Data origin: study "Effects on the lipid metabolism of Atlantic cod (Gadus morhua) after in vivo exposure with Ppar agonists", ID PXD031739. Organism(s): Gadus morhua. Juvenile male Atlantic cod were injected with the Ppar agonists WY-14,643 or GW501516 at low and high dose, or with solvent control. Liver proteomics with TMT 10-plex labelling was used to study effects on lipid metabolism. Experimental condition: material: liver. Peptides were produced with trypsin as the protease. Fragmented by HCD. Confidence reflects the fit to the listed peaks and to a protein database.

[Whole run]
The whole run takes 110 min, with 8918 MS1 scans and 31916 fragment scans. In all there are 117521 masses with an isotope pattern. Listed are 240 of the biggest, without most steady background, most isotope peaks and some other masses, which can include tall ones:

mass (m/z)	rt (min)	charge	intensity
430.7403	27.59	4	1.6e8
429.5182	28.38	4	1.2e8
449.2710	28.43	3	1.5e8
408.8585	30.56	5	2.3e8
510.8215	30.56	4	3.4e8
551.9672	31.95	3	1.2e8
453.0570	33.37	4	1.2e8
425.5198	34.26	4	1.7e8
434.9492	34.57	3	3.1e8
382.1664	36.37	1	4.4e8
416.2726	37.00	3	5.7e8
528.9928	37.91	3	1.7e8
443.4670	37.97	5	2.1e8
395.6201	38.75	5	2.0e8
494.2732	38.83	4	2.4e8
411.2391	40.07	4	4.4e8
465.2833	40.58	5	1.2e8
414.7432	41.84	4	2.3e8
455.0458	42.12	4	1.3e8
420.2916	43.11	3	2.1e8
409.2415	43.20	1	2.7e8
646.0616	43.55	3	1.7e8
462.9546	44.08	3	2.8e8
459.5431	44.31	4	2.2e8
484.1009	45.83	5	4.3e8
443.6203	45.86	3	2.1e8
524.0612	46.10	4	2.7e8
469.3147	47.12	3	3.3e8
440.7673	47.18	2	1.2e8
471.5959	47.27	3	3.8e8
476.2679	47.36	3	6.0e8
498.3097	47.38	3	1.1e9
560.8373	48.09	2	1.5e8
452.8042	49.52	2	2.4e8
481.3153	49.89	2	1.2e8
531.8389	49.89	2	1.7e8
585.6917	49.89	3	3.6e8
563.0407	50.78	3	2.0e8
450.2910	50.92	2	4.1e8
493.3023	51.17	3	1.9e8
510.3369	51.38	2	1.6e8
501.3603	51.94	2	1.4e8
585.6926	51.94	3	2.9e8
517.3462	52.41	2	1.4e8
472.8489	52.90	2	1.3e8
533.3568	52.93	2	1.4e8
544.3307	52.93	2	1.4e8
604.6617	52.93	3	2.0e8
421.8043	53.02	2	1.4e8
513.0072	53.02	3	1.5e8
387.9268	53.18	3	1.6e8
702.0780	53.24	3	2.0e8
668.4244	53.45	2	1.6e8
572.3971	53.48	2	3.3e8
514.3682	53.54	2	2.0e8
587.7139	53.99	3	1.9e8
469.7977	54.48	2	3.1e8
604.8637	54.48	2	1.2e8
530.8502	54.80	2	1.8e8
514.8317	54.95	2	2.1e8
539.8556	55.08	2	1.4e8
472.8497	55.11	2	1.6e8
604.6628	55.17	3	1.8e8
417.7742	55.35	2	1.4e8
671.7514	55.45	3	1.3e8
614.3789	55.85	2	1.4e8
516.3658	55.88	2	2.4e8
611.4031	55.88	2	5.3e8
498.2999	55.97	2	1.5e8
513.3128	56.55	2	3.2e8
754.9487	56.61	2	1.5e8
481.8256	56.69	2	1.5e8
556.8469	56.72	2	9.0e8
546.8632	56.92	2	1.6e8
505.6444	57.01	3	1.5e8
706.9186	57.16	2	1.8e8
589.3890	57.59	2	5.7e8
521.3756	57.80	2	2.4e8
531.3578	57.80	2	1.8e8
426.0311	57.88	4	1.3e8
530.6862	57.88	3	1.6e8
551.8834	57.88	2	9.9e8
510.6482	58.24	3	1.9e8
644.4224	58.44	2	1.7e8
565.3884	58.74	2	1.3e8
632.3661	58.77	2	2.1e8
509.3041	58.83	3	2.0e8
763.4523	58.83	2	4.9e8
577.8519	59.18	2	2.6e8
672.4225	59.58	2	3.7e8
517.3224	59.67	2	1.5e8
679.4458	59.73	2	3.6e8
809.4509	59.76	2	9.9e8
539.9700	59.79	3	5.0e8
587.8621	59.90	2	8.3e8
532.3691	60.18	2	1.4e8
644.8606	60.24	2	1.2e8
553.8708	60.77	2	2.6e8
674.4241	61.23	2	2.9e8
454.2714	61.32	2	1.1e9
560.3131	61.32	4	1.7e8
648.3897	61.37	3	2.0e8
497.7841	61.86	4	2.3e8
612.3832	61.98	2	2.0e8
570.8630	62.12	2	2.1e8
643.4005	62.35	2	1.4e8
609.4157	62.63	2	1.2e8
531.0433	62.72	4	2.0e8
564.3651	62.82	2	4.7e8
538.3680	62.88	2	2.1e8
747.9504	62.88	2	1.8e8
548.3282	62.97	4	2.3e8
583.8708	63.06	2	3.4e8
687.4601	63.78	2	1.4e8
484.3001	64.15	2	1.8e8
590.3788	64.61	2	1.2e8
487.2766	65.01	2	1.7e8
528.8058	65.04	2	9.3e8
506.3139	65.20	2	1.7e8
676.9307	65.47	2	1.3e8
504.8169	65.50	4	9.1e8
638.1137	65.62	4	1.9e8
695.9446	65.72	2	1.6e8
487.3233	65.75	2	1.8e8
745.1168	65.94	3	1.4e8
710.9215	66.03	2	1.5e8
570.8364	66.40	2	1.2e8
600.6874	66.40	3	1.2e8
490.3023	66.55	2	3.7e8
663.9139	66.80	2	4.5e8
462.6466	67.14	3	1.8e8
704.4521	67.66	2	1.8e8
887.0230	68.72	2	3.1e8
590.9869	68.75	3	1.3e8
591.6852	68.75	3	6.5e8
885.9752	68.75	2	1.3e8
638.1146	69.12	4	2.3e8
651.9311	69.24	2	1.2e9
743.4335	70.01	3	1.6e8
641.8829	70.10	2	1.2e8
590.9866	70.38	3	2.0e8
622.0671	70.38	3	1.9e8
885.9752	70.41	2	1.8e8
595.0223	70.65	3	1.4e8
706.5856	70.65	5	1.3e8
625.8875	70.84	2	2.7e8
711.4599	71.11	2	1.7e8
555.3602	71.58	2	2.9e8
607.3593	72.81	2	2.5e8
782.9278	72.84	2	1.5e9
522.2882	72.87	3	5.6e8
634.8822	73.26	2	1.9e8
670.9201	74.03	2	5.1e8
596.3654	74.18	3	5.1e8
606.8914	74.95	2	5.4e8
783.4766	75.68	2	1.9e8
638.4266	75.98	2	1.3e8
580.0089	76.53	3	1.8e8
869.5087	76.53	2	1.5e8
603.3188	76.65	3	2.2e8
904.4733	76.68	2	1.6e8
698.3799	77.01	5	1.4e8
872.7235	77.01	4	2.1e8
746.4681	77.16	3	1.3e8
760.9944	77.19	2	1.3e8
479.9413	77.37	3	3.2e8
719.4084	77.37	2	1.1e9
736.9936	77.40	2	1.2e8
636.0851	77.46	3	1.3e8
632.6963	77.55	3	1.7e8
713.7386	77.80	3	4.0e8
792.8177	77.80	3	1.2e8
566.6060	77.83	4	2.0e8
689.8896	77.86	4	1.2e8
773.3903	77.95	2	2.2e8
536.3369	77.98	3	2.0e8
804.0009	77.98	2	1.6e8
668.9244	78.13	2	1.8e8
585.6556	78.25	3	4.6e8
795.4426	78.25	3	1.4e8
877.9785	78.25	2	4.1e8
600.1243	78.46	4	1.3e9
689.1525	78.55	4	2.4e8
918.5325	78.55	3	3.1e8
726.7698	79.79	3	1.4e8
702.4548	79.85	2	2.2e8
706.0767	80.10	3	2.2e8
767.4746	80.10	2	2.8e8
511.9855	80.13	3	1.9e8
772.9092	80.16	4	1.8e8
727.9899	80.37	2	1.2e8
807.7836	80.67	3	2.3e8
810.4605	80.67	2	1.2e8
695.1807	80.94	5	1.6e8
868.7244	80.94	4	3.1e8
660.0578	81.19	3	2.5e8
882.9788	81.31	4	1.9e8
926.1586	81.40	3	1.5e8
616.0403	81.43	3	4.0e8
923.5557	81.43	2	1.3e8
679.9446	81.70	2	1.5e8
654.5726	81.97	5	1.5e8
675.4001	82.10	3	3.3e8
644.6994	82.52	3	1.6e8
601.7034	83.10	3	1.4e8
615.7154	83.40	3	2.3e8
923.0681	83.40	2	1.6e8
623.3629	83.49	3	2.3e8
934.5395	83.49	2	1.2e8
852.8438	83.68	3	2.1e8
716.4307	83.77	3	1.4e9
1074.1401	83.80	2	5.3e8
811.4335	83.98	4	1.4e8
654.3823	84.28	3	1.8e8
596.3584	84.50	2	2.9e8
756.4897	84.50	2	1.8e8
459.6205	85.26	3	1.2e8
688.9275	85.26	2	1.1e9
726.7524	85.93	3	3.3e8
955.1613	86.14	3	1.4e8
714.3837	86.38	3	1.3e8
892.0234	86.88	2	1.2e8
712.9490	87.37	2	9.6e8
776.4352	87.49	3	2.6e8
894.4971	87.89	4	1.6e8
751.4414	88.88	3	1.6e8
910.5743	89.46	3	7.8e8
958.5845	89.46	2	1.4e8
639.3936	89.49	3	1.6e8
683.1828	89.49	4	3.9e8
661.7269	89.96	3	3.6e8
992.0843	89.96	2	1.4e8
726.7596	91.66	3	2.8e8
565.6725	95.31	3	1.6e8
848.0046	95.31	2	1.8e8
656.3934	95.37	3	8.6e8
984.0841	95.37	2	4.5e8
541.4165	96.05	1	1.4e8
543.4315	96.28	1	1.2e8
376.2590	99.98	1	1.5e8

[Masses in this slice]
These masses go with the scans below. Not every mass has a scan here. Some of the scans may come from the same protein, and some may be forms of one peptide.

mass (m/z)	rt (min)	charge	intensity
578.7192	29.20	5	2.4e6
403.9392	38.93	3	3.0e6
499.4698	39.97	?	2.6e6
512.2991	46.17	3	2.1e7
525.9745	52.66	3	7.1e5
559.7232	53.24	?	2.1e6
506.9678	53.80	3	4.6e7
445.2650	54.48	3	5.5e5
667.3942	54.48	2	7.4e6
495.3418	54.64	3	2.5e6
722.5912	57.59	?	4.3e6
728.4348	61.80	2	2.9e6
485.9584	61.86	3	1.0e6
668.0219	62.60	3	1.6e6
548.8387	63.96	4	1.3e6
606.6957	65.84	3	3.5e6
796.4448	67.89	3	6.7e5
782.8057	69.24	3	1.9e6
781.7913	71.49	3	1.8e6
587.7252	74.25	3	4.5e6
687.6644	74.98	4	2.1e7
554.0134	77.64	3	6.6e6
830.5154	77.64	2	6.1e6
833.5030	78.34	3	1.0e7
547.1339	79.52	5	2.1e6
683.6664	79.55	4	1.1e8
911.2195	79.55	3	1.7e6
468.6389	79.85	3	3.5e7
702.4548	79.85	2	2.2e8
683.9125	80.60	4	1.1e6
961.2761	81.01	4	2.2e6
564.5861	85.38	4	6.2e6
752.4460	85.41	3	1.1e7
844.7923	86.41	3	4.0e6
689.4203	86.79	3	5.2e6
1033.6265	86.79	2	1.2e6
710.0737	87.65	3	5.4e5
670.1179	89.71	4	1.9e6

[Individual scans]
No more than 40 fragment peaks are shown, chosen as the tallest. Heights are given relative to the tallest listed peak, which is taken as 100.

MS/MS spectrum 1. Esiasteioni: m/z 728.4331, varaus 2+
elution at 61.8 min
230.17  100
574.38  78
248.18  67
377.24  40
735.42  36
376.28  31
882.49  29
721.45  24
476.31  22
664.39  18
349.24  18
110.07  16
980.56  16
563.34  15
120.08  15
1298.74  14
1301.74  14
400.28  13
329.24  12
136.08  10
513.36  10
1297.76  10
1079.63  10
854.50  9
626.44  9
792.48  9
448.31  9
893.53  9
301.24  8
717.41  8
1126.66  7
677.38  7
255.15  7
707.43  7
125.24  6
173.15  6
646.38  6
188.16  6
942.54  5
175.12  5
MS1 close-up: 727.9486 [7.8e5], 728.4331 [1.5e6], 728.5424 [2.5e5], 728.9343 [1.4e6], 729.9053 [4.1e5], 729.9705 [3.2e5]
Proposed peptide: (+229.16)-FVSTAFPTK(+229.16)
Conf.: confident, 99%
From: Deoxyribonuclease TATDN1 (A0A8C4Z2Z7)
Fragment matches: 230.17 [intact tag], 574.38 [y_3], 377.24 [b_1], 735.42 [b_5], 376.28 [y_1], 882.49 [b_6], 721.45 [y_4], 476.31 [b_2], 664.39 [b_4], 349.24 [a_1], 980.56 [y_7], 563.34 [b_3], 120.08 [imm. F], 1079.63 [y_8], 854.50 [a_6], 792.48 [y_5], 448.31 [a_2], 893.53 [y_6], 717.41 [b_5-H2O], 707.43 [a_5], 646.38 [b_4-H2O]

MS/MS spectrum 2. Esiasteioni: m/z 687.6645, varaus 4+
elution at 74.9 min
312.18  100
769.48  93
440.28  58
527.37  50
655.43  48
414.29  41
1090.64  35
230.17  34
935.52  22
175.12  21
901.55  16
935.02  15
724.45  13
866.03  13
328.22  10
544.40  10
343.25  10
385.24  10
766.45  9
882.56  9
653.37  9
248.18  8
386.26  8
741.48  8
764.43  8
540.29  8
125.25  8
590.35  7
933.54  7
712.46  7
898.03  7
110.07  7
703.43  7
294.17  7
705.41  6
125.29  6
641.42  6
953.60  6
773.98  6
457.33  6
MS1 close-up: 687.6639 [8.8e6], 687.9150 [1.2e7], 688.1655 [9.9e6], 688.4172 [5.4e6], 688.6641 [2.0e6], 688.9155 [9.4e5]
Proposed peptide: (+229.16)-LALQNIATM(+15.99)VK(+229.16)PGGILIIDHR
Conf.: confident, 99%
From: Glycine N-methyltransferase (gnmt, A0A8C4ZDK1)
Fragment matches: 312.18 [y_2], 769.48 [b_5], 527.37 [b_3], 655.43 [b_4], 414.29 [b_2], 1090.64 [y_10], 230.17 [intact tag], 175.12 [y_1], 901.55 [y_15-CH4SO^2+], 724.45 [y_11^2+], 866.03 [y_14-CH4SO^2+], 343.25 [b_1], 766.45 [y_6], 882.56 [b_6], 653.37 [y_5], 741.48 [a_5], 540.29 [y_4], 933.54 [y_15^2+], 898.03 [y_14^2+], 110.07 [imm. H], 294.17 [y_2-H2O], 705.41 [TM(+15.99)VK(+229.16) internal], 953.60 [b_7], 773.98 [y_12^2+], 457.33 [VK(+229.16) internal]

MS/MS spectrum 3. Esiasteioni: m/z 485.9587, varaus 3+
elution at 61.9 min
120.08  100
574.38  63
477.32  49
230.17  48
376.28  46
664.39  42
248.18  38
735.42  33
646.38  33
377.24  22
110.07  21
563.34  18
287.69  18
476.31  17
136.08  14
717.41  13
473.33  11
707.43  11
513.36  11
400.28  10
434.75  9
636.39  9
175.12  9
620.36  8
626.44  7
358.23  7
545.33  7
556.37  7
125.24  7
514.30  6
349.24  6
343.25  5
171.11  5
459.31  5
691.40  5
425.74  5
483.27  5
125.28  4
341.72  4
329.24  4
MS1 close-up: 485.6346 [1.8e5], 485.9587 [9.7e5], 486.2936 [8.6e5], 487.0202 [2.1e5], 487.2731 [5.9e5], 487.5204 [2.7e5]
Same neutral mass as scan 1, in a different charge state and at about the same time. The peaks in common include that scan's b_1, b_2, b_3, b_4, b_5, y_1 and y_3.
Proposed peptide: (+229.16)-FVSTAFPTK(+229.16)
Conf.: confident, 99%
From: Deoxyribonuclease TATDN1 (A0A8C4Z2Z7)
Fragment matches: 120.08 [imm. F], 574.38 [y_3], 477.32 [y_2], 230.17 [intact tag], 376.28 [y_1], 664.39 [b_4], 735.42 [b_5], 646.38 [b_4-H2O], 377.24 [b_1], 563.34 [b_3], 287.69 [y_3^2+], 476.31 [b_2], 717.41 [b_5-H2O], 707.43 [a_5], 636.39 [a_4], 545.33 [b_3-H2O], 556.37 [y_3-H2O], 349.24 [a_1], 459.31 [y_2-H2O]

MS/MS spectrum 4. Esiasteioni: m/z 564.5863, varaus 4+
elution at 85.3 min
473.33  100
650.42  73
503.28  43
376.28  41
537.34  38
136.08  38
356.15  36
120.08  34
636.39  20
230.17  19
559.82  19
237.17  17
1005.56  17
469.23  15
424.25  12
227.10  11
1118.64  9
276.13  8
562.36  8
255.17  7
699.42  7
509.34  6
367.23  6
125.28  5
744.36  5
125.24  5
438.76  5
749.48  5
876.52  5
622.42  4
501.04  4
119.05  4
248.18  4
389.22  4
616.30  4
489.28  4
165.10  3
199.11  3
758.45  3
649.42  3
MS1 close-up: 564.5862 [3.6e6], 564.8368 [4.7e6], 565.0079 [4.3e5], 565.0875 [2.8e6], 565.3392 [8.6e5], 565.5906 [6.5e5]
Proposed peptide: (+229.16)-HGIIPEELFQLLYPK(+229.16)
Conf.: confident, 99%
From: ATP synthase subunit b (atp5pb, A0A8C5BQ00)
Fragment matches: 473.33 [y_2], 650.42 [b_4], 503.28 [b_7^2+], 376.28 [y_1], 537.34 [b_3], 136.08 [imm. Y], 356.15 [PEE internal], 120.08 [imm. F], 636.39 [y_3], 230.17 [intact tag], 559.82 [b_8^2+], 237.17 [y_2^2+], 1005.56 [b_7], 469.23 [IPEE internal], 424.25 [b_2], 227.10 [PE internal], 1118.64 [b_8], 276.13 [FQ internal], 509.34 [a_3], 367.23 [b_1], 744.36 [PEELFQ internal], 438.76 [b_6^2+], 749.48 [y_4], 876.52 [b_6], 622.42 [a_4], 389.22 [LFQ internal], 616.30 [PEELF internal], 199.11 [PE-CO internal]

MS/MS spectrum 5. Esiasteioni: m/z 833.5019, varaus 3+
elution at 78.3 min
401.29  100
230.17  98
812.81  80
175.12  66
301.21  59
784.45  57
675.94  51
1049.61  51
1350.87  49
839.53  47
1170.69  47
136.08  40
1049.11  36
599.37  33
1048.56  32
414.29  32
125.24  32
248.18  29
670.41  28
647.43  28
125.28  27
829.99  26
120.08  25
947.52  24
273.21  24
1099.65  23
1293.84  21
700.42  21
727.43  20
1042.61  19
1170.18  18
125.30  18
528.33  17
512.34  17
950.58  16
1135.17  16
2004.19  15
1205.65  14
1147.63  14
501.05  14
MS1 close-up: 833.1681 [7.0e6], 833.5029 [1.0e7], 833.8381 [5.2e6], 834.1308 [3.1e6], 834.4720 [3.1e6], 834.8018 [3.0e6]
Proposed peptide: (+229.16)-ALGGAAGGYTVGPK(+229.16)PLIDLLR via the M+1 peak
Conf.: confident, 99%
From: 2-amino-3-ketobutyrate coenzyme A ligase, mitochondrial (gcat, A0A8C5FUT5)
Fragment matches: 401.29 [y_3], 230.17 [intact tag], 175.12 [y_1], 301.21 [b_1], 784.45 [b_8], 675.94 [y_10^2+], 1049.61 [b_18^2+ M+1], 1350.87 [y_10], 839.53 [y_7], 136.08 [imm. Y], 1049.11 [b_18^2+], 599.37 [b_5], 1048.56 [b_10], 414.29 [b_2], 670.41 [b_6], 647.43 [y_9^2+], 829.99 [b_14^2+], 947.52 [b_9], 273.21 [a_1], 1293.84 [y_9], 727.43 [b_7], 1042.61 [y_19^2+], 528.33 [b_4], 512.34 [GPK(+229.16) internal], 1147.63 [b_11]

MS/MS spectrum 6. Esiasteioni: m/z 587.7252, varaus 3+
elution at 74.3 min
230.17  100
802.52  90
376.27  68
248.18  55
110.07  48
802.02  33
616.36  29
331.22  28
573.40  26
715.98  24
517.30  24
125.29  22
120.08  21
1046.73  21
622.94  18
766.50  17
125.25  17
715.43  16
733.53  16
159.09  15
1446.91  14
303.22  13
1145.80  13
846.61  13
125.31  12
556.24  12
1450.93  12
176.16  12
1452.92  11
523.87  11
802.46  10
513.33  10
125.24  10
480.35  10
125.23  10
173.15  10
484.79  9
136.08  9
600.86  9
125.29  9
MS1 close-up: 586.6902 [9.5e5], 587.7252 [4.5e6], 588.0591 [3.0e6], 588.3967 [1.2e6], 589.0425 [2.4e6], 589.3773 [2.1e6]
Proposed peptide: (+229.16)-TWVVSLLK(+229.16)K(+229.16)
Conf.: confident, 99%
From: Glycine N-methyltransferase (gnmt, A0A8C4ZDK1)
Fragment matches: 230.17 [intact tag], 376.27 [y_1], 616.36 [b_3], 331.22 [b_1], 573.40 [y_6^2+], 715.98 [y_8^2+], 517.30 [b_2], 1046.73 [y_5], 622.94 [y_7^2+], 715.43 [b_4], 733.53 [y_2], 159.09 [imm. W], 303.22 [a_1], 1145.80 [y_6], 846.61 [y_3], 523.87 [y_5^2+], 802.46 [b_5], 480.35 [y_4^2+]

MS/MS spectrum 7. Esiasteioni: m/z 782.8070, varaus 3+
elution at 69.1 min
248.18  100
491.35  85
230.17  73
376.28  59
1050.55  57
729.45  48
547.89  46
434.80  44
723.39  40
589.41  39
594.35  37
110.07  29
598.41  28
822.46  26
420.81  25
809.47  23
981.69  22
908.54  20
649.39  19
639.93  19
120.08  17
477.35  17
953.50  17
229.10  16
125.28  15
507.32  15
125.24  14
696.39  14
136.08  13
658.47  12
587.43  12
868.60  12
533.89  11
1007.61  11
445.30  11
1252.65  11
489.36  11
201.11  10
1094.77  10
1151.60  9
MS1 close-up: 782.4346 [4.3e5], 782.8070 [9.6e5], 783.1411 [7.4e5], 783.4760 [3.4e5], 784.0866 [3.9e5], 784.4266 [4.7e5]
Proposed peptide: (+229.16)-K(+229.16)APILITTPMVESMK(+229.16)
Conf.: confident, 99%
From: proton-translocating NAD(P)(+) transhydrogenase (A0A8C5CKX4)
Fragment matches: 491.35 [b_5^2+], 230.17 [intact tag], 376.28 [y_1], 1050.55 [y_7], 547.89 [b_6^2+], 434.80 [b_4^2+], 723.39 [y_4], 589.41 [b_7-H2O^2+], 594.35 [y_3], 598.41 [b_7^2+], 822.46 [y_5], 981.69 [b_5], 639.93 [b_8-H2O^2+], 953.50 [y_6], 229.10 [PM internal], 507.32 [y_2], 658.47 [b_2], 587.43 [b_1], 868.60 [b_4], 1252.65 [y_9], 201.11 [PM-CO internal], 1094.77 [b_6], 1151.60 [y_8]

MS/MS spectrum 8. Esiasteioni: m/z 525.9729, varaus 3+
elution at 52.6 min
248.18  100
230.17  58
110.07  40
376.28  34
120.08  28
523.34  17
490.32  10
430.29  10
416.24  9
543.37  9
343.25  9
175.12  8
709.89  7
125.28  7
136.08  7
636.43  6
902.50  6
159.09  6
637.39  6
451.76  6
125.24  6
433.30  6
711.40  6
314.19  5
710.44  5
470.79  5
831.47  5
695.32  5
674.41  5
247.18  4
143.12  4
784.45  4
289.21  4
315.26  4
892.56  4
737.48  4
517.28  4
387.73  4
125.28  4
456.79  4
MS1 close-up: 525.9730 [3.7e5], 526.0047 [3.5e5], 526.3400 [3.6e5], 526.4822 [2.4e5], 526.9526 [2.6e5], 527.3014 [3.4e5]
Proposed peptide: (+229.16)-SLLMAGFH(+57.02)GK(+229.16)
Conf.: leaning, 75%
From: Glycine N-methyltransferase (gnmt, A0A8C4ZDK1), if the peptide is right
Fragment matches: 230.17 [intact tag], 110.07 [imm. H], 376.28 [y_1], 120.08 [imm. F], 430.29 [b_2], 416.24 [y_5^2+], 543.37 [b_3], 902.50 [y_6], 451.76 [y_6^2+], 433.30 [y_2], 314.19 [y_3^2+], 831.47 [y_5], 674.41 [b_4], 784.45 [b_6-H2O], 289.21 [a_1], 517.28 [y_7^2+], 387.73 [y_4^2+]

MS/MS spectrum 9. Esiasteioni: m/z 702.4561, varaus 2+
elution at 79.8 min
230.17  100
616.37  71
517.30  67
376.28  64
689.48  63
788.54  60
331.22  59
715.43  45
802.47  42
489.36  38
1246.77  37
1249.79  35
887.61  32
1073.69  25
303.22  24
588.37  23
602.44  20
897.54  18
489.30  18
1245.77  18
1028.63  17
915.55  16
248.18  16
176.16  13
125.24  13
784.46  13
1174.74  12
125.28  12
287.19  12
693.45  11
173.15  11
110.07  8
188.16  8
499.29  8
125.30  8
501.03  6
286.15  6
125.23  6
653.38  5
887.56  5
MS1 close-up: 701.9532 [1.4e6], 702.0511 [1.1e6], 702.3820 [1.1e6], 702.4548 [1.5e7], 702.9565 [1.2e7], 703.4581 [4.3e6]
Compared with scan 6, the neutral mass is about 357.26 Da lighter. The peaks in common include scan 6's b_1, b_2, b_3, b_4, b_5 and y_1. Shifted by that mass: scan 6's y_3 to 489.36 (y_2 here), y_5 to 689.48 (y_4 here), y_6 to 788.54 (y_5 here).
Proposed peptide: (+229.16)-TWVVSLLK(+229.16)
Conf.: confident, 99%
From: Glycine N-methyltransferase (gnmt, A0A8C4ZDK1)
Fragment matches: 230.17 [intact tag], 616.37 [b_3], 517.30 [b_2], 376.28 [y_1], 689.48 [y_4], 788.54 [y_5], 331.22 [b_1], 715.43 [b_4], 802.47 [b_5], 489.36 [y_2], 887.61 [y_6], 1073.69 [y_7], 303.22 [a_1], 588.37 [a_3], 602.44 [y_3], 897.54 [b_6-H2O], 489.30 [a_2], 1028.63 [b_7], 915.55 [b_6], 784.46 [b_5-H2O], 693.45 [p-H2O^2+], 499.29 [b_2-H2O], 286.15 [WV internal], 887.56 [a_6]

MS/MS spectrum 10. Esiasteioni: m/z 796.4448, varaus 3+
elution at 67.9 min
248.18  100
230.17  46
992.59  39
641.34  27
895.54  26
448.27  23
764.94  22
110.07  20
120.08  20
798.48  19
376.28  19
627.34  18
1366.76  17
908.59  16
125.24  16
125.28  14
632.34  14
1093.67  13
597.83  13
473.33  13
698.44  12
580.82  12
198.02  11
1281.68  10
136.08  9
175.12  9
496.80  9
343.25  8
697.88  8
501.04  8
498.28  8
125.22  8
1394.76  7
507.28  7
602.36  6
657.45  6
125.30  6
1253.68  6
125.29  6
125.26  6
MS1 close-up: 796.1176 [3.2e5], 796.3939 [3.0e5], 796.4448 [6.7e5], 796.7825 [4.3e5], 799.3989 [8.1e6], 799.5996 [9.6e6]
Proposed peptide: (+229.16)-SRPYLFSNSLPPPVVGSALR via the M+1 peak
Conf.: fairly confident, 85%
From: 2-amino-3-ketobutyrate coenzyme A ligase, mitochondrial (gcat, A0A8C5FUT5)
Fragment matches: 230.17 [intact tag], 992.59 [y_10], 641.34 [b_9^2+], 895.54 [y_9], 448.27 [y_9^2+], 120.08 [imm. F], 798.48 [y_8], 1366.76 [a_10], 632.34 [b_9-H2O^2+], 597.83 [b_8^2+], 1281.68 [b_9], 136.08 [imm. Y], 175.12 [y_1], 496.80 [y_10^2+], 697.88 [b_10^2+], 1394.76 [b_10], 602.36 [y_6], 1253.68 [a_9]

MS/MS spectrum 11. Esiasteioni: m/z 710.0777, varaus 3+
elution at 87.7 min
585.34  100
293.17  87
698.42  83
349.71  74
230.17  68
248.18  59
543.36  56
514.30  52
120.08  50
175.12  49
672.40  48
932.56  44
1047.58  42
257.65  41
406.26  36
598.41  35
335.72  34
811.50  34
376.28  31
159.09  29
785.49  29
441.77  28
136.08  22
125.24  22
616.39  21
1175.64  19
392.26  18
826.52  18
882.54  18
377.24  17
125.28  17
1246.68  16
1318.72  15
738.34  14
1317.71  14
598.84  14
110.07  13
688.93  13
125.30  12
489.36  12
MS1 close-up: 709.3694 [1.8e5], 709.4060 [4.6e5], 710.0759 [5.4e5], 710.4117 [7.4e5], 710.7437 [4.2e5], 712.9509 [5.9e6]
Proposed peptide: (+229.16)-FHALIAAQDFIEGVLVR
Conf.: confident, 99%
From: VHS domain-containing protein (A0A8C4Z3T6)
Fragment matches: 585.34 [b_3], 293.17 [b_3^2+], 698.42 [b_4], 349.71 [b_4^2+], 230.17 [intact tag], 543.36 [y_5], 514.30 [b_2], 120.08 [imm. F], 175.12 [y_1], 672.40 [y_6], 932.56 [y_8], 1047.58 [y_9], 257.65 [b_2^2+], 406.26 [b_5^2+], 811.50 [b_5], 785.49 [y_7], 441.77 [b_6^2+], 1175.64 [y_10], 882.54 [b_6], 377.24 [b_1], 1246.68 [y_11], 1318.72 [y_12 M+1], 1317.71 [y_12], 598.84 [b_9^2+], 110.07 [imm. H]

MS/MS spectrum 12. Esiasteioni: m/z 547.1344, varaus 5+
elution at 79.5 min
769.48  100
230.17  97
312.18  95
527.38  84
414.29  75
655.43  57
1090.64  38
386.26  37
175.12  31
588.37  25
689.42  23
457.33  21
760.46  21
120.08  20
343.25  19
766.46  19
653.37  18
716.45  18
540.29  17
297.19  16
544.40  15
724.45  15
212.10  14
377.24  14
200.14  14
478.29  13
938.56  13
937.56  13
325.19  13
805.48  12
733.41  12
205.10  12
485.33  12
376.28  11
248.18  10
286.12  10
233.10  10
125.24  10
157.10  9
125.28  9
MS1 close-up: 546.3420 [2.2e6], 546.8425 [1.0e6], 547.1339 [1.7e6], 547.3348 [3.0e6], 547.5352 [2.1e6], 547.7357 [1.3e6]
Relative to scan 2, the neutral mass is about 15.99 Da lighter. Shared peaks include scan 2's b_5, y_1, y_2, y_4, y_5, y_6, y_10 and y_11^2+.
Proposed peptide: (+229.16)-LALQNIATMVK(+229.16)PGGILIIDHR
Conf.: confident, 99%
From: Glycine N-methyltransferase (gnmt, A0A8C4ZDK1)
Fragment matches: 769.48 [b_5], 230.17 [intact tag], 312.18 [y_2], 527.38 [b_3], 414.29 [b_2], 655.43 [b_4], 1090.64 [y_10], 175.12 [y_1], 588.37 [MVK(+229.16) internal], 689.42 [TMVK(+229.16) internal], 457.33 [VK(+229.16) internal], 343.25 [b_1], 766.46 [y_6], 653.37 [y_5], 540.29 [y_4], 724.45 [y_11^2+], 212.10 [PGG internal], 325.19 [PGGI internal], 205.10 [y_3-H2O^2+], 233.10 [TM internal]

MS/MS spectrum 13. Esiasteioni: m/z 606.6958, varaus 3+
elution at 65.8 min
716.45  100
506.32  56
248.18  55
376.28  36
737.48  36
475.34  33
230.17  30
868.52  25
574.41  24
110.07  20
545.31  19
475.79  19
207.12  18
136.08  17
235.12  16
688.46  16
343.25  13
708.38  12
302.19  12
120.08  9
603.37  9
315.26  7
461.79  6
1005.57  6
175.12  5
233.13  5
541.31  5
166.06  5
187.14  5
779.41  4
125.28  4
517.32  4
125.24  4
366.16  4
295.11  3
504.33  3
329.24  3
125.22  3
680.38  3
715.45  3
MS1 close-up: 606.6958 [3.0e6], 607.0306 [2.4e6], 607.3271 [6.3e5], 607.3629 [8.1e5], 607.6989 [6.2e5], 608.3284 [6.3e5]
Proposed peptide: (+229.16)-IYPLPHMYVVK(+229.16)
Conf.: confident, 99%
From: Succinate dehydrogenase [ubiquinone] iron-sulfur subunit, mitochondrial (SDHB, A0A8C5BDP7)
Fragment matches: 716.45 [b_4], 506.32 [b_2], 376.28 [y_1], 737.48 [y_4], 475.34 [y_2], 230.17 [intact tag], 868.52 [y_5], 574.41 [y_3], 110.07 [imm. H], 475.79 [b_6^2+], 207.12 [PH-CO internal], 136.08 [imm. Y], 235.12 [PH internal], 688.46 [a_4], 343.25 [b_1], 603.37 [b_3], 315.26 [a_1], 1005.57 [y_6], 541.31 [b_7^2+], 366.16 [PHM internal], 295.11 [MY internal]

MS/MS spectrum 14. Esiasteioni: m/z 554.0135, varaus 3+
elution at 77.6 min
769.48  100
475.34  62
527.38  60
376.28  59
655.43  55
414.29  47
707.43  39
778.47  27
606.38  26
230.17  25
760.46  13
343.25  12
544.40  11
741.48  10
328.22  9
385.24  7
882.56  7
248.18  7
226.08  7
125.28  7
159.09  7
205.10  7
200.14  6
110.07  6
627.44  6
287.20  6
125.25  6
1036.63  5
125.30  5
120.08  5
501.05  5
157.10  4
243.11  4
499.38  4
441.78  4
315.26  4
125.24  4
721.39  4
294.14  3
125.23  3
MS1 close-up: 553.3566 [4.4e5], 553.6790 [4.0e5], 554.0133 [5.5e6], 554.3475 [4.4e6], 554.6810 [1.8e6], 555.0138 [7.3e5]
Compared with scan 12, the neutral mass is about 1071.62 Da lighter. The peaks in common include that scan's b_1, b_2, b_3, b_4 and b_5.
Proposed peptide: (+229.16)-LALQNIATMVK(+229.16)
Conf.: confident, 99%
From: Glycine N-methyltransferase (gnmt, A0A8C4ZDK1)
Fragment matches: 769.48 [b_5], 475.34 [y_2], 527.38 [b_3], 376.28 [y_1], 655.43 [b_4], 414.29 [b_2], 707.43 [y_4], 778.47 [y_5], 606.38 [y_3], 230.17 [intact tag], 760.46 [y_5-H2O], 343.25 [b_1], 741.48 [a_5], 882.56 [b_6], 627.44 [a_4], 1036.63 [b_8-H2O], 243.11 [QN internal], 499.38 [a_3], 315.26 [a_1]

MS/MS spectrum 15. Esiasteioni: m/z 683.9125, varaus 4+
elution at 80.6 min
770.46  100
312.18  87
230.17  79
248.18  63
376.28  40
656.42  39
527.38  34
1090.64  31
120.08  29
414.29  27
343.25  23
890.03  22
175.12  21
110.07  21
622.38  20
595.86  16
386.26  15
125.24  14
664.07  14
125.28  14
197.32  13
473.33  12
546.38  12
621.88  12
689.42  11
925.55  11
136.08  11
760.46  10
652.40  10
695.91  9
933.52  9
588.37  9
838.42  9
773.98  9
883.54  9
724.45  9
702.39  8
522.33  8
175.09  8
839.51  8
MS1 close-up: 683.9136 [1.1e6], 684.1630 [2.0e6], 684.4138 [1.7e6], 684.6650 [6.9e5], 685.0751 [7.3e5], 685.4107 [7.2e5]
Relative to scan 12, the neutral mass is about 0.99 Da heavier. Recurring here: scan 12's b_1, b_2, b_3, y_1, y_2, y_10 and y_11^2+. Moved by the same mass: that scan's b_4 to 656.42, b_5 to 770.46.
Proposed peptide: (+229.16)-LALQ(+0.98)NIATMVK(+229.16)PGGILIIDHR
Conf.: fairly confident, 95%
From: Glycine N-methyltransferase (gnmt, A0A8C4ZDK1)
Fragment matches: 770.46 [b_5], 312.18 [y_2], 230.17 [intact tag], 656.42 [b_4], 527.38 [b_3], 1090.64 [y_10], 414.29 [b_2], 343.25 [b_1], 890.03 [y_14^2+], 175.12 [y_1], 110.07 [imm. H], 689.42 [TMVK(+229.16) internal], 925.55 [y_15^2+], 588.37 [MVK(+229.16) internal], 773.98 [y_12^2+], 883.54 [b_6], 724.45 [y_11^2+], 839.51 [y_13^2+]

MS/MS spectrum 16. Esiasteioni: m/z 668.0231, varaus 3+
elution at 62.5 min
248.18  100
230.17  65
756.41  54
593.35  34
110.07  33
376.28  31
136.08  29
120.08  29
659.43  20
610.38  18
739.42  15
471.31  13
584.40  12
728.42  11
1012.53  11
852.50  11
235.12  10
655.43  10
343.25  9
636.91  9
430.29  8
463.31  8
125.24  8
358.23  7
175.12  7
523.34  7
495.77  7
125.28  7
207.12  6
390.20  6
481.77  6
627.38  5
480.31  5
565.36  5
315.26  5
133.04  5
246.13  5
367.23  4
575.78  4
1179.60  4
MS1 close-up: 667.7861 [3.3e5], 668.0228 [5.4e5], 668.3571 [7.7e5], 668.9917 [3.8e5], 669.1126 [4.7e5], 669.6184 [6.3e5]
Proposed peptide: (+229.16)-LSYYPHC(+57.02)LESFK(+229.16)
Conf.: confident, 99%
From: Glycine N-methyltransferase (gnmt, A0A8C4ZDK1)
Fragment matches: 230.17 [intact tag], 756.41 [b_4], 593.35 [b_3], 110.07 [imm. H], 376.28 [y_1], 136.08 [imm. Y], 120.08 [imm. F], 610.38 [y_3], 739.42 [y_4], 728.42 [a_4], 1012.53 [y_6], 852.50 [y_5], 235.12 [PH internal], 343.25 [b_1], 430.29 [b_2], 523.34 [y_2], 495.77 [b_6^2+], 207.12 [PH-CO internal], 565.36 [a_3], 315.26 [a_1], 133.04 [imm. C(cam)], 575.78 [b_7^2+]

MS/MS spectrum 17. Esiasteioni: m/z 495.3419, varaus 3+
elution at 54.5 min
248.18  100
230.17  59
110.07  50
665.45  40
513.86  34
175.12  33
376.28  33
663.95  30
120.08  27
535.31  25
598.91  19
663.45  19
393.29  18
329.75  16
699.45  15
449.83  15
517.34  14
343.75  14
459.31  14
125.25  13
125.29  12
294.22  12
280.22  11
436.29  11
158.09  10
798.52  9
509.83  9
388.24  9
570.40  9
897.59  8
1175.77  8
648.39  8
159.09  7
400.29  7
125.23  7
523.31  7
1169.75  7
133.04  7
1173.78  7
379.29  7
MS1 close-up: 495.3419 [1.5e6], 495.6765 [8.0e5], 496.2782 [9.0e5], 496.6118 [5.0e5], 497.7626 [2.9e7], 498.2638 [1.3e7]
Proposed peptide: (+229.16)-K(+229.16)VVLQLGLR
Conf.: confident, 99%
From: non-specific serine/threonine protein kinase (VRK1, A0A8C5AFW1)
Fragment matches: 230.17 [intact tag], 513.86 [b_5^2+], 175.12 [y_1], 598.91 [b_7^2+], 393.29 [b_3^2+], 699.45 [y_6], 449.83 [b_4^2+], 343.75 [b_2^2+], 294.22 [b_1^2+], 158.09 [y_1-NH3], 798.52 [y_7], 570.40 [b_6^2+], 897.59 [y_8]

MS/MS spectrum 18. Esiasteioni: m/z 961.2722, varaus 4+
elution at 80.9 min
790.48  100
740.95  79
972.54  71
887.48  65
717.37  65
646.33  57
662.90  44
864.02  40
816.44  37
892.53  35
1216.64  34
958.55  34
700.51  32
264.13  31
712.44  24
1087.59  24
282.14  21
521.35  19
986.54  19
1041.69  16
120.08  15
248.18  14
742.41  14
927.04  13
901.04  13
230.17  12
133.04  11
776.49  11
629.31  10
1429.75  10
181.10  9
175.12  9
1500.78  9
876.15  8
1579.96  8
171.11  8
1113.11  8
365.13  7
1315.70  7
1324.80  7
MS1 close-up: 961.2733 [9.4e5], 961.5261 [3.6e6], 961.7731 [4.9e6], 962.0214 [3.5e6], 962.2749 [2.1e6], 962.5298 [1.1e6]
Proposed peptide: (+229.16)-LK(+229.16)PPFPADVGVFGC(+57.02)PTTVANVETVAVAPTIC(+57.02)R
Conf.: confident, 99%
From: NADH dehydrogenase [ubiquinone] flavoprotein 1, mitochondrial (ndufv1, A0A8C4ZQ86)
Fragment matches: 790.48 [b_11^2+], 740.95 [b_10^2+], 972.54 [b_14^2+], 887.48 [y_8], 717.37 [y_6], 646.33 [y_5], 662.90 [b_8^2+], 864.02 [b_12^2+], 816.44 [y_7], 892.53 [b_13^2+], 1216.64 [y_11], 700.51 [b_2], 712.44 [b_9^2+], 1087.59 [y_10], 521.35 [b_5^2+], 986.54 [y_9], 1041.69 [b_5], 120.08 [imm. F], 230.17 [intact tag], 133.04 [imm. C(cam)], 629.31 [y_5-NH3], 1429.75 [y_13], 175.12 [y_1], 1500.78 [y_14], 1579.96 [b_11], 171.11 [VA internal], 1113.11 [b_17-H2O^2+], 365.13 [FGC(+57.02) internal], 1315.70 [y_12], 1324.80 [b_8]

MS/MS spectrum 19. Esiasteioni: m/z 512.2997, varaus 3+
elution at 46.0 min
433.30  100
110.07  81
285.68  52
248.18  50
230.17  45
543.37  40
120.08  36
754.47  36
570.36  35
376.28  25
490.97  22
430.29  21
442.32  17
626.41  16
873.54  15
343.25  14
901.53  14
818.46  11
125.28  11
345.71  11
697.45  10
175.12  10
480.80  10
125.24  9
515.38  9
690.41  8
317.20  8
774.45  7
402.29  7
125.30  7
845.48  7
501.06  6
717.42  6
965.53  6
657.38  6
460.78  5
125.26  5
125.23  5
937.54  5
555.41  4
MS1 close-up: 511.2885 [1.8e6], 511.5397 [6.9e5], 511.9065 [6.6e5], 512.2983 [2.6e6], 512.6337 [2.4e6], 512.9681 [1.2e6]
Proposed peptide: (+229.16)-SLLM(+15.99)AGFHGK(+229.16)
Conf.: confident, 99%
From: Glycine N-methyltransferase (gnmt, A0A8C4ZDK1)
Fragment matches: 433.30 [y_2], 110.07 [imm. H], 285.68 [y_3^2+], 230.17 [intact tag], 543.37 [b_3], 120.08 [imm. F], 754.47 [b_6-CH4SO], 570.36 [y_3], 376.28 [y_1], 490.97 [p-CH4SO^3+], 430.29 [b_2], 626.41 [b_4-CH4SO], 901.53 [b_7-CH4SO], 818.46 [b_6], 697.45 [b_5-CH4SO], 515.38 [a_3], 690.41 [b_4], 317.20 [b_1], 774.45 [y_5], 402.29 [a_2], 845.48 [y_6], 717.42 [y_4], 965.53 [b_7], 937.54 [a_7]

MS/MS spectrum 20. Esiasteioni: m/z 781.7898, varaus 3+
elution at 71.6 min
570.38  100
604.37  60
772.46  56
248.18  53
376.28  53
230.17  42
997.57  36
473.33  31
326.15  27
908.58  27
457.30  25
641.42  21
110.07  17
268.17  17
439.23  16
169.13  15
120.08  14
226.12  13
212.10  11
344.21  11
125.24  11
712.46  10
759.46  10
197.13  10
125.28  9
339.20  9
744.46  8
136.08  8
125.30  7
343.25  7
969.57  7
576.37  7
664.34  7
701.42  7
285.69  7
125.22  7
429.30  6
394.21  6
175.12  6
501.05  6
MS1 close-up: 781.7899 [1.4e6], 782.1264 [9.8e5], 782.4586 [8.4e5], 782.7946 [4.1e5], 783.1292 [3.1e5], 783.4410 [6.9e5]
Proposed peptide: (+229.16)-NLFPAPQPNNLPVAAPPK(+229.16)
Conf.: confident, 99%
From: proton-translocating NAD(P)(+) transhydrogenase (A0A8C5CKX4)
Fragment matches: 570.38 [y_3], 604.37 [b_3], 772.46 [b_5], 376.28 [y_1], 230.17 [intact tag], 997.57 [b_7], 473.33 [y_2], 326.15 [PNN internal], 908.58 [y_7], 457.30 [b_2], 641.42 [y_4], 268.17 [PVA internal], 439.23 [PNNL internal], 169.13 [PV-CO internal], 120.08 [imm. F], 226.12 [PQ internal], 212.10 [PN internal], 344.21 [b_1], 712.46 [y_5], 197.13 [PV internal], 339.20 [PVAA internal], 744.46 [a_5], 969.57 [a_7], 576.37 [a_3], 664.34 [PQPNNL internal], 701.42 [b_4], 285.69 [y_3^2+], 429.30 [a_2], 394.21 [PAPQ internal]

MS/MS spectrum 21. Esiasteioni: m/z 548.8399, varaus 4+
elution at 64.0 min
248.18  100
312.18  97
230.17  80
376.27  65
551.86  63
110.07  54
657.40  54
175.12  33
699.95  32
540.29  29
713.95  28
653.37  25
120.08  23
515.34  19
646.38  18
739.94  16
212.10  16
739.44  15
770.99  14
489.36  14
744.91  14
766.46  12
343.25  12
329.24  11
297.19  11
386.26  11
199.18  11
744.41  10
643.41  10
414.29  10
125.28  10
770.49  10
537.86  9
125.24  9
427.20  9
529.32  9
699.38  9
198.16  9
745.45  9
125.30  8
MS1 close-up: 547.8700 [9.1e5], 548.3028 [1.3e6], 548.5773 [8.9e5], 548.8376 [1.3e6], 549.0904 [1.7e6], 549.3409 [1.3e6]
Against scan 12, this peptide measures about 539.31 Da lighter. Shared peaks include scan 12's b_1, b_2, y_1, y_2, y_4, y_5 and y_6.
Proposed peptide: (+229.16)-IATMVK(+229.16)PGGILIIDHR
Conf.: confident, 99%
From: Glycine N-methyltransferase (gnmt, A0A8C4ZDK1)
Fragment matches: 312.18 [y_2], 230.17 [intact tag], 551.86 [b_6^2+], 110.07 [imm. H], 657.40 [b_9^2+], 175.12 [y_1], 540.29 [y_4], 713.95 [b_10^2+], 653.37 [y_5], 515.34 [b_3], 646.38 [b_4], 212.10 [PGG internal], 770.99 [b_11^2+ M+1], 766.46 [y_6], 343.25 [b_1], 414.29 [b_2], 770.49 [b_11^2+], 427.20 [y_3], 745.45 [b_5]

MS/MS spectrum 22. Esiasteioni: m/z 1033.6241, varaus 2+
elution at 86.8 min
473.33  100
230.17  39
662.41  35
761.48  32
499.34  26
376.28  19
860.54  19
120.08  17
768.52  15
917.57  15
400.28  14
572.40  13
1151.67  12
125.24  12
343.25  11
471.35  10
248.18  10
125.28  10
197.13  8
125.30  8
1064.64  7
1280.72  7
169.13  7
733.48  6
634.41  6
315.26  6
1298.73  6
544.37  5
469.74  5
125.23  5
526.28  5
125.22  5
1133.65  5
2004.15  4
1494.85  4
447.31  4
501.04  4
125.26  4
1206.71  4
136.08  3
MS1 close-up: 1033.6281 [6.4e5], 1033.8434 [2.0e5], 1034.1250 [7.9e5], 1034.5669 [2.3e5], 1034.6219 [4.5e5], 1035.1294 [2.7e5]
Proposed peptide: (+229.16)-LGVYVVGFSFPVVPK(+229.16)
Conf.: confident, 99%
From: 2-amino-3-ketobutyrate coenzyme A ligase, mitochondrial (gcat, A0A8C5FUT5)
Fragment matches: 473.33 [y_2], 230.17 [intact tag], 662.41 [b_4], 761.48 [b_5], 499.34 [b_3], 376.28 [y_1], 860.54 [b_6], 120.08 [imm. F], 768.52 [y_5], 917.57 [b_7], 400.28 [b_2], 572.40 [y_3], 1151.67 [b_9], 343.25 [b_1], 471.35 [a_3], 197.13 [PV internal], 1064.64 [b_8], 1280.72 [b_10-H2O], 169.13 [PV-CO internal], 733.48 [a_5], 634.41 [a_4], 315.26 [a_1], 1298.73 [b_10], 1133.65 [b_9-H2O], 1494.85 [b_12], 1206.71 [y_9], 136.08 [imm. Y]

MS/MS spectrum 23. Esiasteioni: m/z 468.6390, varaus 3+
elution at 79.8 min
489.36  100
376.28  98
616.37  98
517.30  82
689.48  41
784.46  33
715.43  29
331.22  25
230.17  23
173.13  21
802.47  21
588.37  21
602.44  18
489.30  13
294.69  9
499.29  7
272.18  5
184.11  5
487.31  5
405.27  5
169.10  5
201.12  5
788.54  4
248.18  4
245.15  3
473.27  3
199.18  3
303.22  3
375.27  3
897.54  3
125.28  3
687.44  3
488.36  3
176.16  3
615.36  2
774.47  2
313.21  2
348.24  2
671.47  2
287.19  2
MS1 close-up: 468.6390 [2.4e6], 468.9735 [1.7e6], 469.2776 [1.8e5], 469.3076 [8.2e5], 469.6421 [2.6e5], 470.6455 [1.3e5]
Same neutral mass as scan 9, in a different charge state and at about the same time. Recurring here: that scan's b_3, b_4, b_5, y_1, y_2, y_3, y_4 and y_5.
Proposed peptide: (+229.16)-TWVVSLLK(+229.16)
Conf.: confident, 99%
From: Glycine N-methyltransferase (gnmt, A0A8C4ZDK1)
Fragment matches: 489.36 [y_2], 376.28 [y_1], 616.37 [b_3], 517.30 [b_2], 689.48 [y_4], 784.46 [b_5-H2O], 715.43 [b_4], 331.22 [b_1], 230.17 [intact tag], 173.13 [SL-CO internal], 802.47 [b_5], 588.37 [a_3], 602.44 [y_3], 489.30 [a_2], 499.29 [b_2-H2O], 201.12 [SL internal], 788.54 [y_5], 303.22 [a_1], 897.54 [b_6-H2O], 687.44 [a_4], 774.47 [a_5], 671.47 [y_4-H2O]

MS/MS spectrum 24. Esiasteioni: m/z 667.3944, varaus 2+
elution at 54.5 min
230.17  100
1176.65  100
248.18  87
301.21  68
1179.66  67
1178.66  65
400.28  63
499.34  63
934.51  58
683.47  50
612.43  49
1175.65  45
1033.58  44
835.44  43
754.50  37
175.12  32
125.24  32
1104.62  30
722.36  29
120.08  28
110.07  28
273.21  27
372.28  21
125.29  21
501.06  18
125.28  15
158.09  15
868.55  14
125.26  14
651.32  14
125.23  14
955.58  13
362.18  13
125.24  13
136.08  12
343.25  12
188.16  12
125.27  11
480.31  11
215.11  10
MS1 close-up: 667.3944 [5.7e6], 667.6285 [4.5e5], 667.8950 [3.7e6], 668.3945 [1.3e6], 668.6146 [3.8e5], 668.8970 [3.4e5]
Proposed peptide: (+229.16)-AVVLAANSFGR
Conf.: confident, 99%
From: proton-translocating NAD(P)(+) transhydrogenase (A0A8C5CKX4)
Fragment matches: 230.17 [intact tag], 301.21 [b_1], 400.28 [b_2], 499.34 [b_3], 934.51 [y_9], 683.47 [b_5], 612.43 [b_4], 1033.58 [y_10], 835.44 [y_8], 754.50 [b_6], 175.12 [y_1], 722.36 [y_7], 120.08 [imm. F], 273.21 [a_1], 372.28 [a_2], 158.09 [y_1-NH3], 868.55 [b_7], 651.32 [y_6], 955.58 [b_8], 362.18 [y_3-NH3], 215.11 [y_2-NH3]

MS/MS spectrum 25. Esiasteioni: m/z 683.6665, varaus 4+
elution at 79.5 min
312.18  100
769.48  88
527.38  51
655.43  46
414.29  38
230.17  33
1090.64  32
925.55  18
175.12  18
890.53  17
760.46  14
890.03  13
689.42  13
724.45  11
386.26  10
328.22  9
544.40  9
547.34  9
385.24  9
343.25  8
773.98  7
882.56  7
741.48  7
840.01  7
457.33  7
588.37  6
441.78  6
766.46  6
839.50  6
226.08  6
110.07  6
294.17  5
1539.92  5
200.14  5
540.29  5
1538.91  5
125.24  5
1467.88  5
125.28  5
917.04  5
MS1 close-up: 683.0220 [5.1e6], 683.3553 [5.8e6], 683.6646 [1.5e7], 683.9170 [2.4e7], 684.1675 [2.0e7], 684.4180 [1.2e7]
The same neutral mass as scan 12, at another charge and at about the same time. Recurring here: that scan's b_4, b_5, y_1, y_2, y_4, y_6, y_10 and y_11^2+.
Proposed peptide: (+229.16)-LALQNIATMVK(+229.16)PGGILIIDHR
Conf.: confident, 99%
From: Glycine N-methyltransferase (gnmt, A0A8C4ZDK1)
Fragment matches: 312.18 [y_2], 769.48 [b_5], 527.38 [b_3], 655.43 [b_4], 414.29 [b_2], 230.17 [intact tag], 1090.64 [y_10], 925.55 [y_15^2+], 175.12 [y_1], 890.53 [y_14^2+ M+1], 890.03 [y_14^2+], 689.42 [TMVK(+229.16) internal], 724.45 [y_11^2+], 343.25 [b_1], 773.98 [y_12^2+], 882.56 [b_6], 741.48 [a_5], 840.01 [y_13^2+ M+1], 457.33 [VK(+229.16) internal], 588.37 [MVK(+229.16) internal], 766.46 [y_6], 839.50 [y_13^2+], 110.07 [imm. H], 294.17 [y_2-H2O], 540.29 [y_4], 917.04 [y_15-NH3^2+]

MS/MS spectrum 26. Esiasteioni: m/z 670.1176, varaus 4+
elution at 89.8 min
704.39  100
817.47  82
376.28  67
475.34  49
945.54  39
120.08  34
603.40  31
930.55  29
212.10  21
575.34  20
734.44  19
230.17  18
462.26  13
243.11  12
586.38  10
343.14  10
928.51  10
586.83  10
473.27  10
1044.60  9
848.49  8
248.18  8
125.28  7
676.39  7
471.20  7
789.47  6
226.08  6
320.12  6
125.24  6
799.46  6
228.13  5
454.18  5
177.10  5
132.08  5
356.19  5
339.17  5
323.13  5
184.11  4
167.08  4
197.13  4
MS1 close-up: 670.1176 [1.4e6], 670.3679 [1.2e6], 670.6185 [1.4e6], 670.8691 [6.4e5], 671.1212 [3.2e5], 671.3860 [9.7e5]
Proposed peptide: (+229.16)-TMLELLNQLDGFQPNMQVK(+229.16)
Conf.: confident, 99%
From: 26S proteasome regulatory subunit 6A-B (LOC115542193, A0A8C5FCD4)
Fragment matches: 704.39 [b_4], 817.47 [b_5], 376.28 [y_1], 475.34 [y_2], 945.54 [y_6], 120.08 [imm. F], 603.40 [y_3], 930.55 [b_6], 212.10 [PN internal], 575.34 [b_3], 734.44 [y_4], 230.17 [intact tag], 462.26 [b_2], 243.11 [NQ internal], 586.38 [y_3-NH3], 343.14 [PNM internal], 928.51 [y_6-NH3], 473.27 [y_6^2+], 1044.60 [b_7], 848.49 [y_5], 676.39 [a_4], 471.20 [QPNM internal], 789.47 [a_5], 320.12 [DGF internal], 799.46 [b_5-H2O], 228.13 [LN internal], 356.19 [LNQ internal], 184.11 [PN-CO internal]

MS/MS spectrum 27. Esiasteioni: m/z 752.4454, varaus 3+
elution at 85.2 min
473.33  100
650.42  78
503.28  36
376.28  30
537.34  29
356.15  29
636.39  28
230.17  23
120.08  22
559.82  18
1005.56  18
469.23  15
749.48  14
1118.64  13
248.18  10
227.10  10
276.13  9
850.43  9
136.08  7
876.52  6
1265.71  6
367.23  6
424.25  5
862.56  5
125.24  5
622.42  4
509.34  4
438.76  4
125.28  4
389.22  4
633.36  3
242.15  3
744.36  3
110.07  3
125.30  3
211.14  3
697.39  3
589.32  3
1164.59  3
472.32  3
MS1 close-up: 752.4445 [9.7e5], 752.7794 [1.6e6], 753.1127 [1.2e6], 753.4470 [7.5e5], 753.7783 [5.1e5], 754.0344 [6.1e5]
The same neutral mass as scan 4, at another charge and at about the same time. The peaks in common include that scan's b_7, b_7^2+, b_8, b_8^2+, y_1, y_2, y_3 and y_4.
Proposed peptide: (+229.16)-HGIIPEELFQLLYPK(+229.16)
Conf.: confident, 99%
From: ATP synthase subunit b (atp5pb, A0A8C5BQ00)
Fragment matches: 473.33 [y_2], 650.42 [b_4], 503.28 [b_7^2+], 376.28 [y_1], 537.34 [b_3], 356.15 [PEE internal], 636.39 [y_3], 230.17 [intact tag], 120.08 [imm. F], 559.82 [b_8^2+], 1005.56 [b_7], 469.23 [IPEE internal], 749.48 [y_4], 1118.64 [b_8], 227.10 [PE internal], 276.13 [FQ internal], 136.08 [imm. Y], 876.52 [b_6], 1265.71 [b_9], 367.23 [b_1], 424.25 [b_2], 862.56 [y_5], 622.42 [a_4], 509.34 [a_3], 438.76 [b_6^2+], 389.22 [LFQ internal], 633.36 [b_9^2+], 242.15 [QL internal], 744.36 [PEELFQ internal], 110.07 [imm. H], 211.14 [IP internal], 697.39 [b_10^2+]

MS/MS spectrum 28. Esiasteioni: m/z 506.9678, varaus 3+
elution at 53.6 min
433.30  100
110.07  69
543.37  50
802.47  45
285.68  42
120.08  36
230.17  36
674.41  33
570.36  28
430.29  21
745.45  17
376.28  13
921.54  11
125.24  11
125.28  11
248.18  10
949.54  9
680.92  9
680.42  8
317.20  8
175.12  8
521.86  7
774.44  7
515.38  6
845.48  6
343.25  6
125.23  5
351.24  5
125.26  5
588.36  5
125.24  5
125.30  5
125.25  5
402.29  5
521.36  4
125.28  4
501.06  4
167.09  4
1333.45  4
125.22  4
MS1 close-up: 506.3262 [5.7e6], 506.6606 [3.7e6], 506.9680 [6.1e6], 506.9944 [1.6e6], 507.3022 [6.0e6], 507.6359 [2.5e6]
Compared with scan 19, the neutral mass is about 16.00 Da lighter. Recurring here: scan 19's b_2, b_3, y_1, y_2, y_3, y_3^2+, y_5 and y_6. Shifted by that mass: that scan's b_4 to 674.41, b_6 to 802.47, b_7 to 949.54.
Proposed peptide: (+229.16)-SLLMAGFHGK(+229.16)
Conf.: confident, 99%
From: Glycine N-methyltransferase (gnmt, A0A8C4ZDK1)
Fragment matches: 433.30 [y_2], 110.07 [imm. H], 543.37 [b_3], 802.47 [b_6], 285.68 [y_3^2+], 120.08 [imm. F], 230.17 [intact tag], 674.41 [b_4], 570.36 [y_3], 430.29 [b_2], 745.45 [b_5], 376.28 [y_1], 921.54 [a_7], 949.54 [b_7], 317.20 [b_1], 774.44 [y_5], 515.38 [a_3], 845.48 [y_6], 402.29 [a_2]

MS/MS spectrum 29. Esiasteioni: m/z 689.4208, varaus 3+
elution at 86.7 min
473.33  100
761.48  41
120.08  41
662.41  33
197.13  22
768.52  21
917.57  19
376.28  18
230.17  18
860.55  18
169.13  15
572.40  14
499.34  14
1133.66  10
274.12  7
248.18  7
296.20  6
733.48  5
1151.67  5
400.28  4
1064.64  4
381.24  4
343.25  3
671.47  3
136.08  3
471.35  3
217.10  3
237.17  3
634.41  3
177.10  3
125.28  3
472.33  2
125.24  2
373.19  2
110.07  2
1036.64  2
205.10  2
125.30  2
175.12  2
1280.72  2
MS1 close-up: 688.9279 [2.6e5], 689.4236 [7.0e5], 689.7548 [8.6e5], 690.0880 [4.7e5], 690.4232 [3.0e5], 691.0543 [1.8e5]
The same neutral mass as scan 22, at another charge and at about the same time. Shared peaks include scan 22's b_6, b_7, b_8, b_9, y_1, y_2, y_3 and y_5.
Proposed peptide: (+229.16)-LGVYVVGFSFPVVPK(+229.16)
Conf.: confident, 99%
From: 2-amino-3-ketobutyrate coenzyme A ligase, mitochondrial (gcat, A0A8C5FUT5)
Fragment matches: 473.33 [y_2], 761.48 [b_5], 120.08 [imm. F], 662.41 [b_4], 197.13 [PV internal], 768.52 [y_5], 917.57 [b_7], 376.28 [y_1], 230.17 [intact tag], 860.55 [b_6], 169.13 [PV-CO internal], 572.40 [y_3], 499.34 [b_3], 1133.66 [b_9-H2O], 296.20 [PVV internal], 733.48 [a_5], 1151.67 [b_9], 400.28 [b_2], 1064.64 [b_8], 343.25 [b_1], 671.47 [y_4], 136.08 [imm. Y], 471.35 [a_3], 237.17 [y_2^2+], 634.41 [a_4], 177.10 [GF-CO internal], 1036.64 [a_8], 205.10 [GF internal], 1280.72 [b_10-H2O]

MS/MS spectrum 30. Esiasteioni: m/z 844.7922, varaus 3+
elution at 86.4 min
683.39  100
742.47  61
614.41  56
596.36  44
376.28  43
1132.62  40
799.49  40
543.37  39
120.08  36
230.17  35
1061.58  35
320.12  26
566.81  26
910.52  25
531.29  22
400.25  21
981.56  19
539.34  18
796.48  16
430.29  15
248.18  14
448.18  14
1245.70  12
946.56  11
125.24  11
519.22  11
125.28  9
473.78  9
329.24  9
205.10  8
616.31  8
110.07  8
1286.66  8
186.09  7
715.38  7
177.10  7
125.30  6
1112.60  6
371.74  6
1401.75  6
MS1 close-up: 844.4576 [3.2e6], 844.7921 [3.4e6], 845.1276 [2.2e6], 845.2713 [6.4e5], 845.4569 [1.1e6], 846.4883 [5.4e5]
Proposed peptide: (+229.16)-VTIAQGFDALSSMANISGYK(+229.16) via the M+1 peak
Conf.: confident, 99%
From: proton-translocating NAD(P)(+) transhydrogenase (A0A8C5CKX4)
Fragment matches: 683.39 [y_4], 742.47 [b_5], 614.41 [b_4], 596.36 [y_3], 376.28 [y_1], 1132.62 [b_9], 799.49 [b_6], 543.37 [b_3], 120.08 [imm. F], 230.17 [intact tag], 1061.58 [b_8], 320.12 [GFD internal], 910.52 [y_6], 981.56 [y_7], 539.34 [y_2], 796.48 [y_5], 430.29 [b_2], 448.18 [QGFD internal], 1245.70 [b_10], 946.56 [b_7], 329.24 [b_1], 205.10 [GF internal], 1286.66 [y_10], 186.09 [QG internal], 177.10 [GF-CO internal], 1112.60 [y_8], 1401.75 [b_12-H2O]

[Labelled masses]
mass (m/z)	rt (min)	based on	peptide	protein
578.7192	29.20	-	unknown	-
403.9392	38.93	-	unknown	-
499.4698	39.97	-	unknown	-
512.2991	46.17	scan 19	(+229.16)-SLLM(+15.99)AGFHGK(+229.16)	gnmt
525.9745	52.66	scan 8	(+229.16)-SLLMAGFH(+57.02)GK(+229.16) (uncertain)	gnmt, if the peptide is right
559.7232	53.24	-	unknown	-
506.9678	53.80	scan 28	(+229.16)-SLLMAGFHGK(+229.16)	gnmt
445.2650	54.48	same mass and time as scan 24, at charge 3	(+229.16)-AVVLAANSFGR	proton-translocating NAD(P)(+) transhydrogenase (A0A8C5CKX4)
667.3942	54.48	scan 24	(+229.16)-AVVLAANSFGR	proton-translocating NAD(P)(+) transhydrogenase (A0A8C5CKX4)
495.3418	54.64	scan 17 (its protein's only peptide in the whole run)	(+229.16)-K(+229.16)VVLQLGLR	VRK1 (rests on one peptide)
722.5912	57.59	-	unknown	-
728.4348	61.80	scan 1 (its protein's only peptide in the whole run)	(+229.16)-FVSTAFPTK(+229.16)	Deoxyribonuclease TATDN1 (A0A8C4Z2Z7) (rests on one peptide)
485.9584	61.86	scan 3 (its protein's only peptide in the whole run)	(+229.16)-FVSTAFPTK(+229.16)	Deoxyribonuclease TATDN1 (A0A8C4Z2Z7) (rests on one peptide)
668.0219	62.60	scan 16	(+229.16)-LSYYPHC(+57.02)LESFK(+229.16)	gnmt
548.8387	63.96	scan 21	(+229.16)-IATMVK(+229.16)PGGILIIDHR	gnmt
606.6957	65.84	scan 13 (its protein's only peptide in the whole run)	(+229.16)-IYPLPHMYVVK(+229.16)	SDHB (rests on one peptide)
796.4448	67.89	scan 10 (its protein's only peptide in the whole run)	(+229.16)-SRPYLFSNSLPPPVVGSALR via the M+1 peak	gcat (rests on one peptide)
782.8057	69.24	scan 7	(+229.16)-K(+229.16)APILITTPMVESMK(+229.16)	proton-translocating NAD(P)(+) transhydrogenase (A0A8C5CKX4)
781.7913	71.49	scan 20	(+229.16)-NLFPAPQPNNLPVAAPPK(+229.16)	proton-translocating NAD(P)(+) transhydrogenase (A0A8C5CKX4)
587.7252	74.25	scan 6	(+229.16)-TWVVSLLK(+229.16)K(+229.16)	gnmt
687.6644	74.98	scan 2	(+229.16)-LALQNIATM(+15.99)VK(+229.16)PGGILIIDHR	gnmt
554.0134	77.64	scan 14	(+229.16)-LALQNIATMVK(+229.16)	gnmt
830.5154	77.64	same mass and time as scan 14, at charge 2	(+229.16)-LALQNIATMVK(+229.16)	gnmt
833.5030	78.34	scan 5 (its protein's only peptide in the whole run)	(+229.16)-ALGGAAGGYTVGPK(+229.16)PLIDLLR via the M+1 peak	gcat (rests on one peptide)
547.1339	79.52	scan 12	(+229.16)-LALQNIATMVK(+229.16)PGGILIIDHR	gnmt
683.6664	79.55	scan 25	(+229.16)-LALQNIATMVK(+229.16)PGGILIIDHR	gnmt
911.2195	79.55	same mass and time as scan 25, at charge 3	(+229.16)-LALQNIATMVK(+229.16)PGGILIIDHR	gnmt
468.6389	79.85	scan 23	(+229.16)-TWVVSLLK(+229.16)	gnmt
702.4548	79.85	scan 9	(+229.16)-TWVVSLLK(+229.16)	gnmt
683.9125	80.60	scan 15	(+229.16)-LALQ(+0.98)NIATMVK(+229.16)PGGILIIDHR	gnmt
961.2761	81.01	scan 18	(+229.16)-LK(+229.16)PPFPADVGVFGC(+57.02)PTTVANVETVAVAPTIC(+57.02)R	ndufv1
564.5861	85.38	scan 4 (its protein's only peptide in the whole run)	(+229.16)-HGIIPEELFQLLYPK(+229.16)	atp5pb (rests on one peptide)
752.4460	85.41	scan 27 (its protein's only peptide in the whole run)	(+229.16)-HGIIPEELFQLLYPK(+229.16)	atp5pb (rests on one peptide)
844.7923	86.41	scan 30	(+229.16)-VTIAQGFDALSSMANISGYK(+229.16) via the M+1 peak	proton-translocating NAD(P)(+) transhydrogenase (A0A8C5CKX4)
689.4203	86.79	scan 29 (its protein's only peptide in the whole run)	(+229.16)-LGVYVVGFSFPVVPK(+229.16)	gcat (rests on one peptide)
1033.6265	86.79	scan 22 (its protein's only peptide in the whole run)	(+229.16)-LGVYVVGFSFPVVPK(+229.16)	gcat (rests on one peptide)
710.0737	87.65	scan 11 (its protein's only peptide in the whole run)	(+229.16)-FHALIAAQDFIEGVLVR	VHS domain-containing protein (A0A8C4Z3T6) (rests on one peptide)
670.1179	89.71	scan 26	(+229.16)-TMLELLNQLDGFQPNMQVK(+229.16)	26S proteasome regulatory subunit 6A-B (A0A8C5FCD4)

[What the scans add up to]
- Scans 2, 6, 9, 12, 14, 15, 16, 19, 21, 23, 25 and 28: 7 peptides of Glycine N-methyltransferase (gnmt, A0A8C4ZDK1). These scans cover residues 48-56, 158-178 and 243-264 of its 303 residues. Scan 8 may belong here too.
- Scans 5, 10, 22 and 29: 3 peptides of 2-amino-3-ketobutyrate coenzyme A ligase, mitochondrial (gcat, A0A8C5FUT5). These scans cover residues 273-293, 296-315 and 376-390 of its 426 residues.
- Scans 7, 20, 24 and 30: 4 peptides of proton-translocating NAD(P)(+) transhydrogenase (A0A8C5CKX4). These scans cover residues 178-208, 319-333 and 429-446 of its 1088 residues.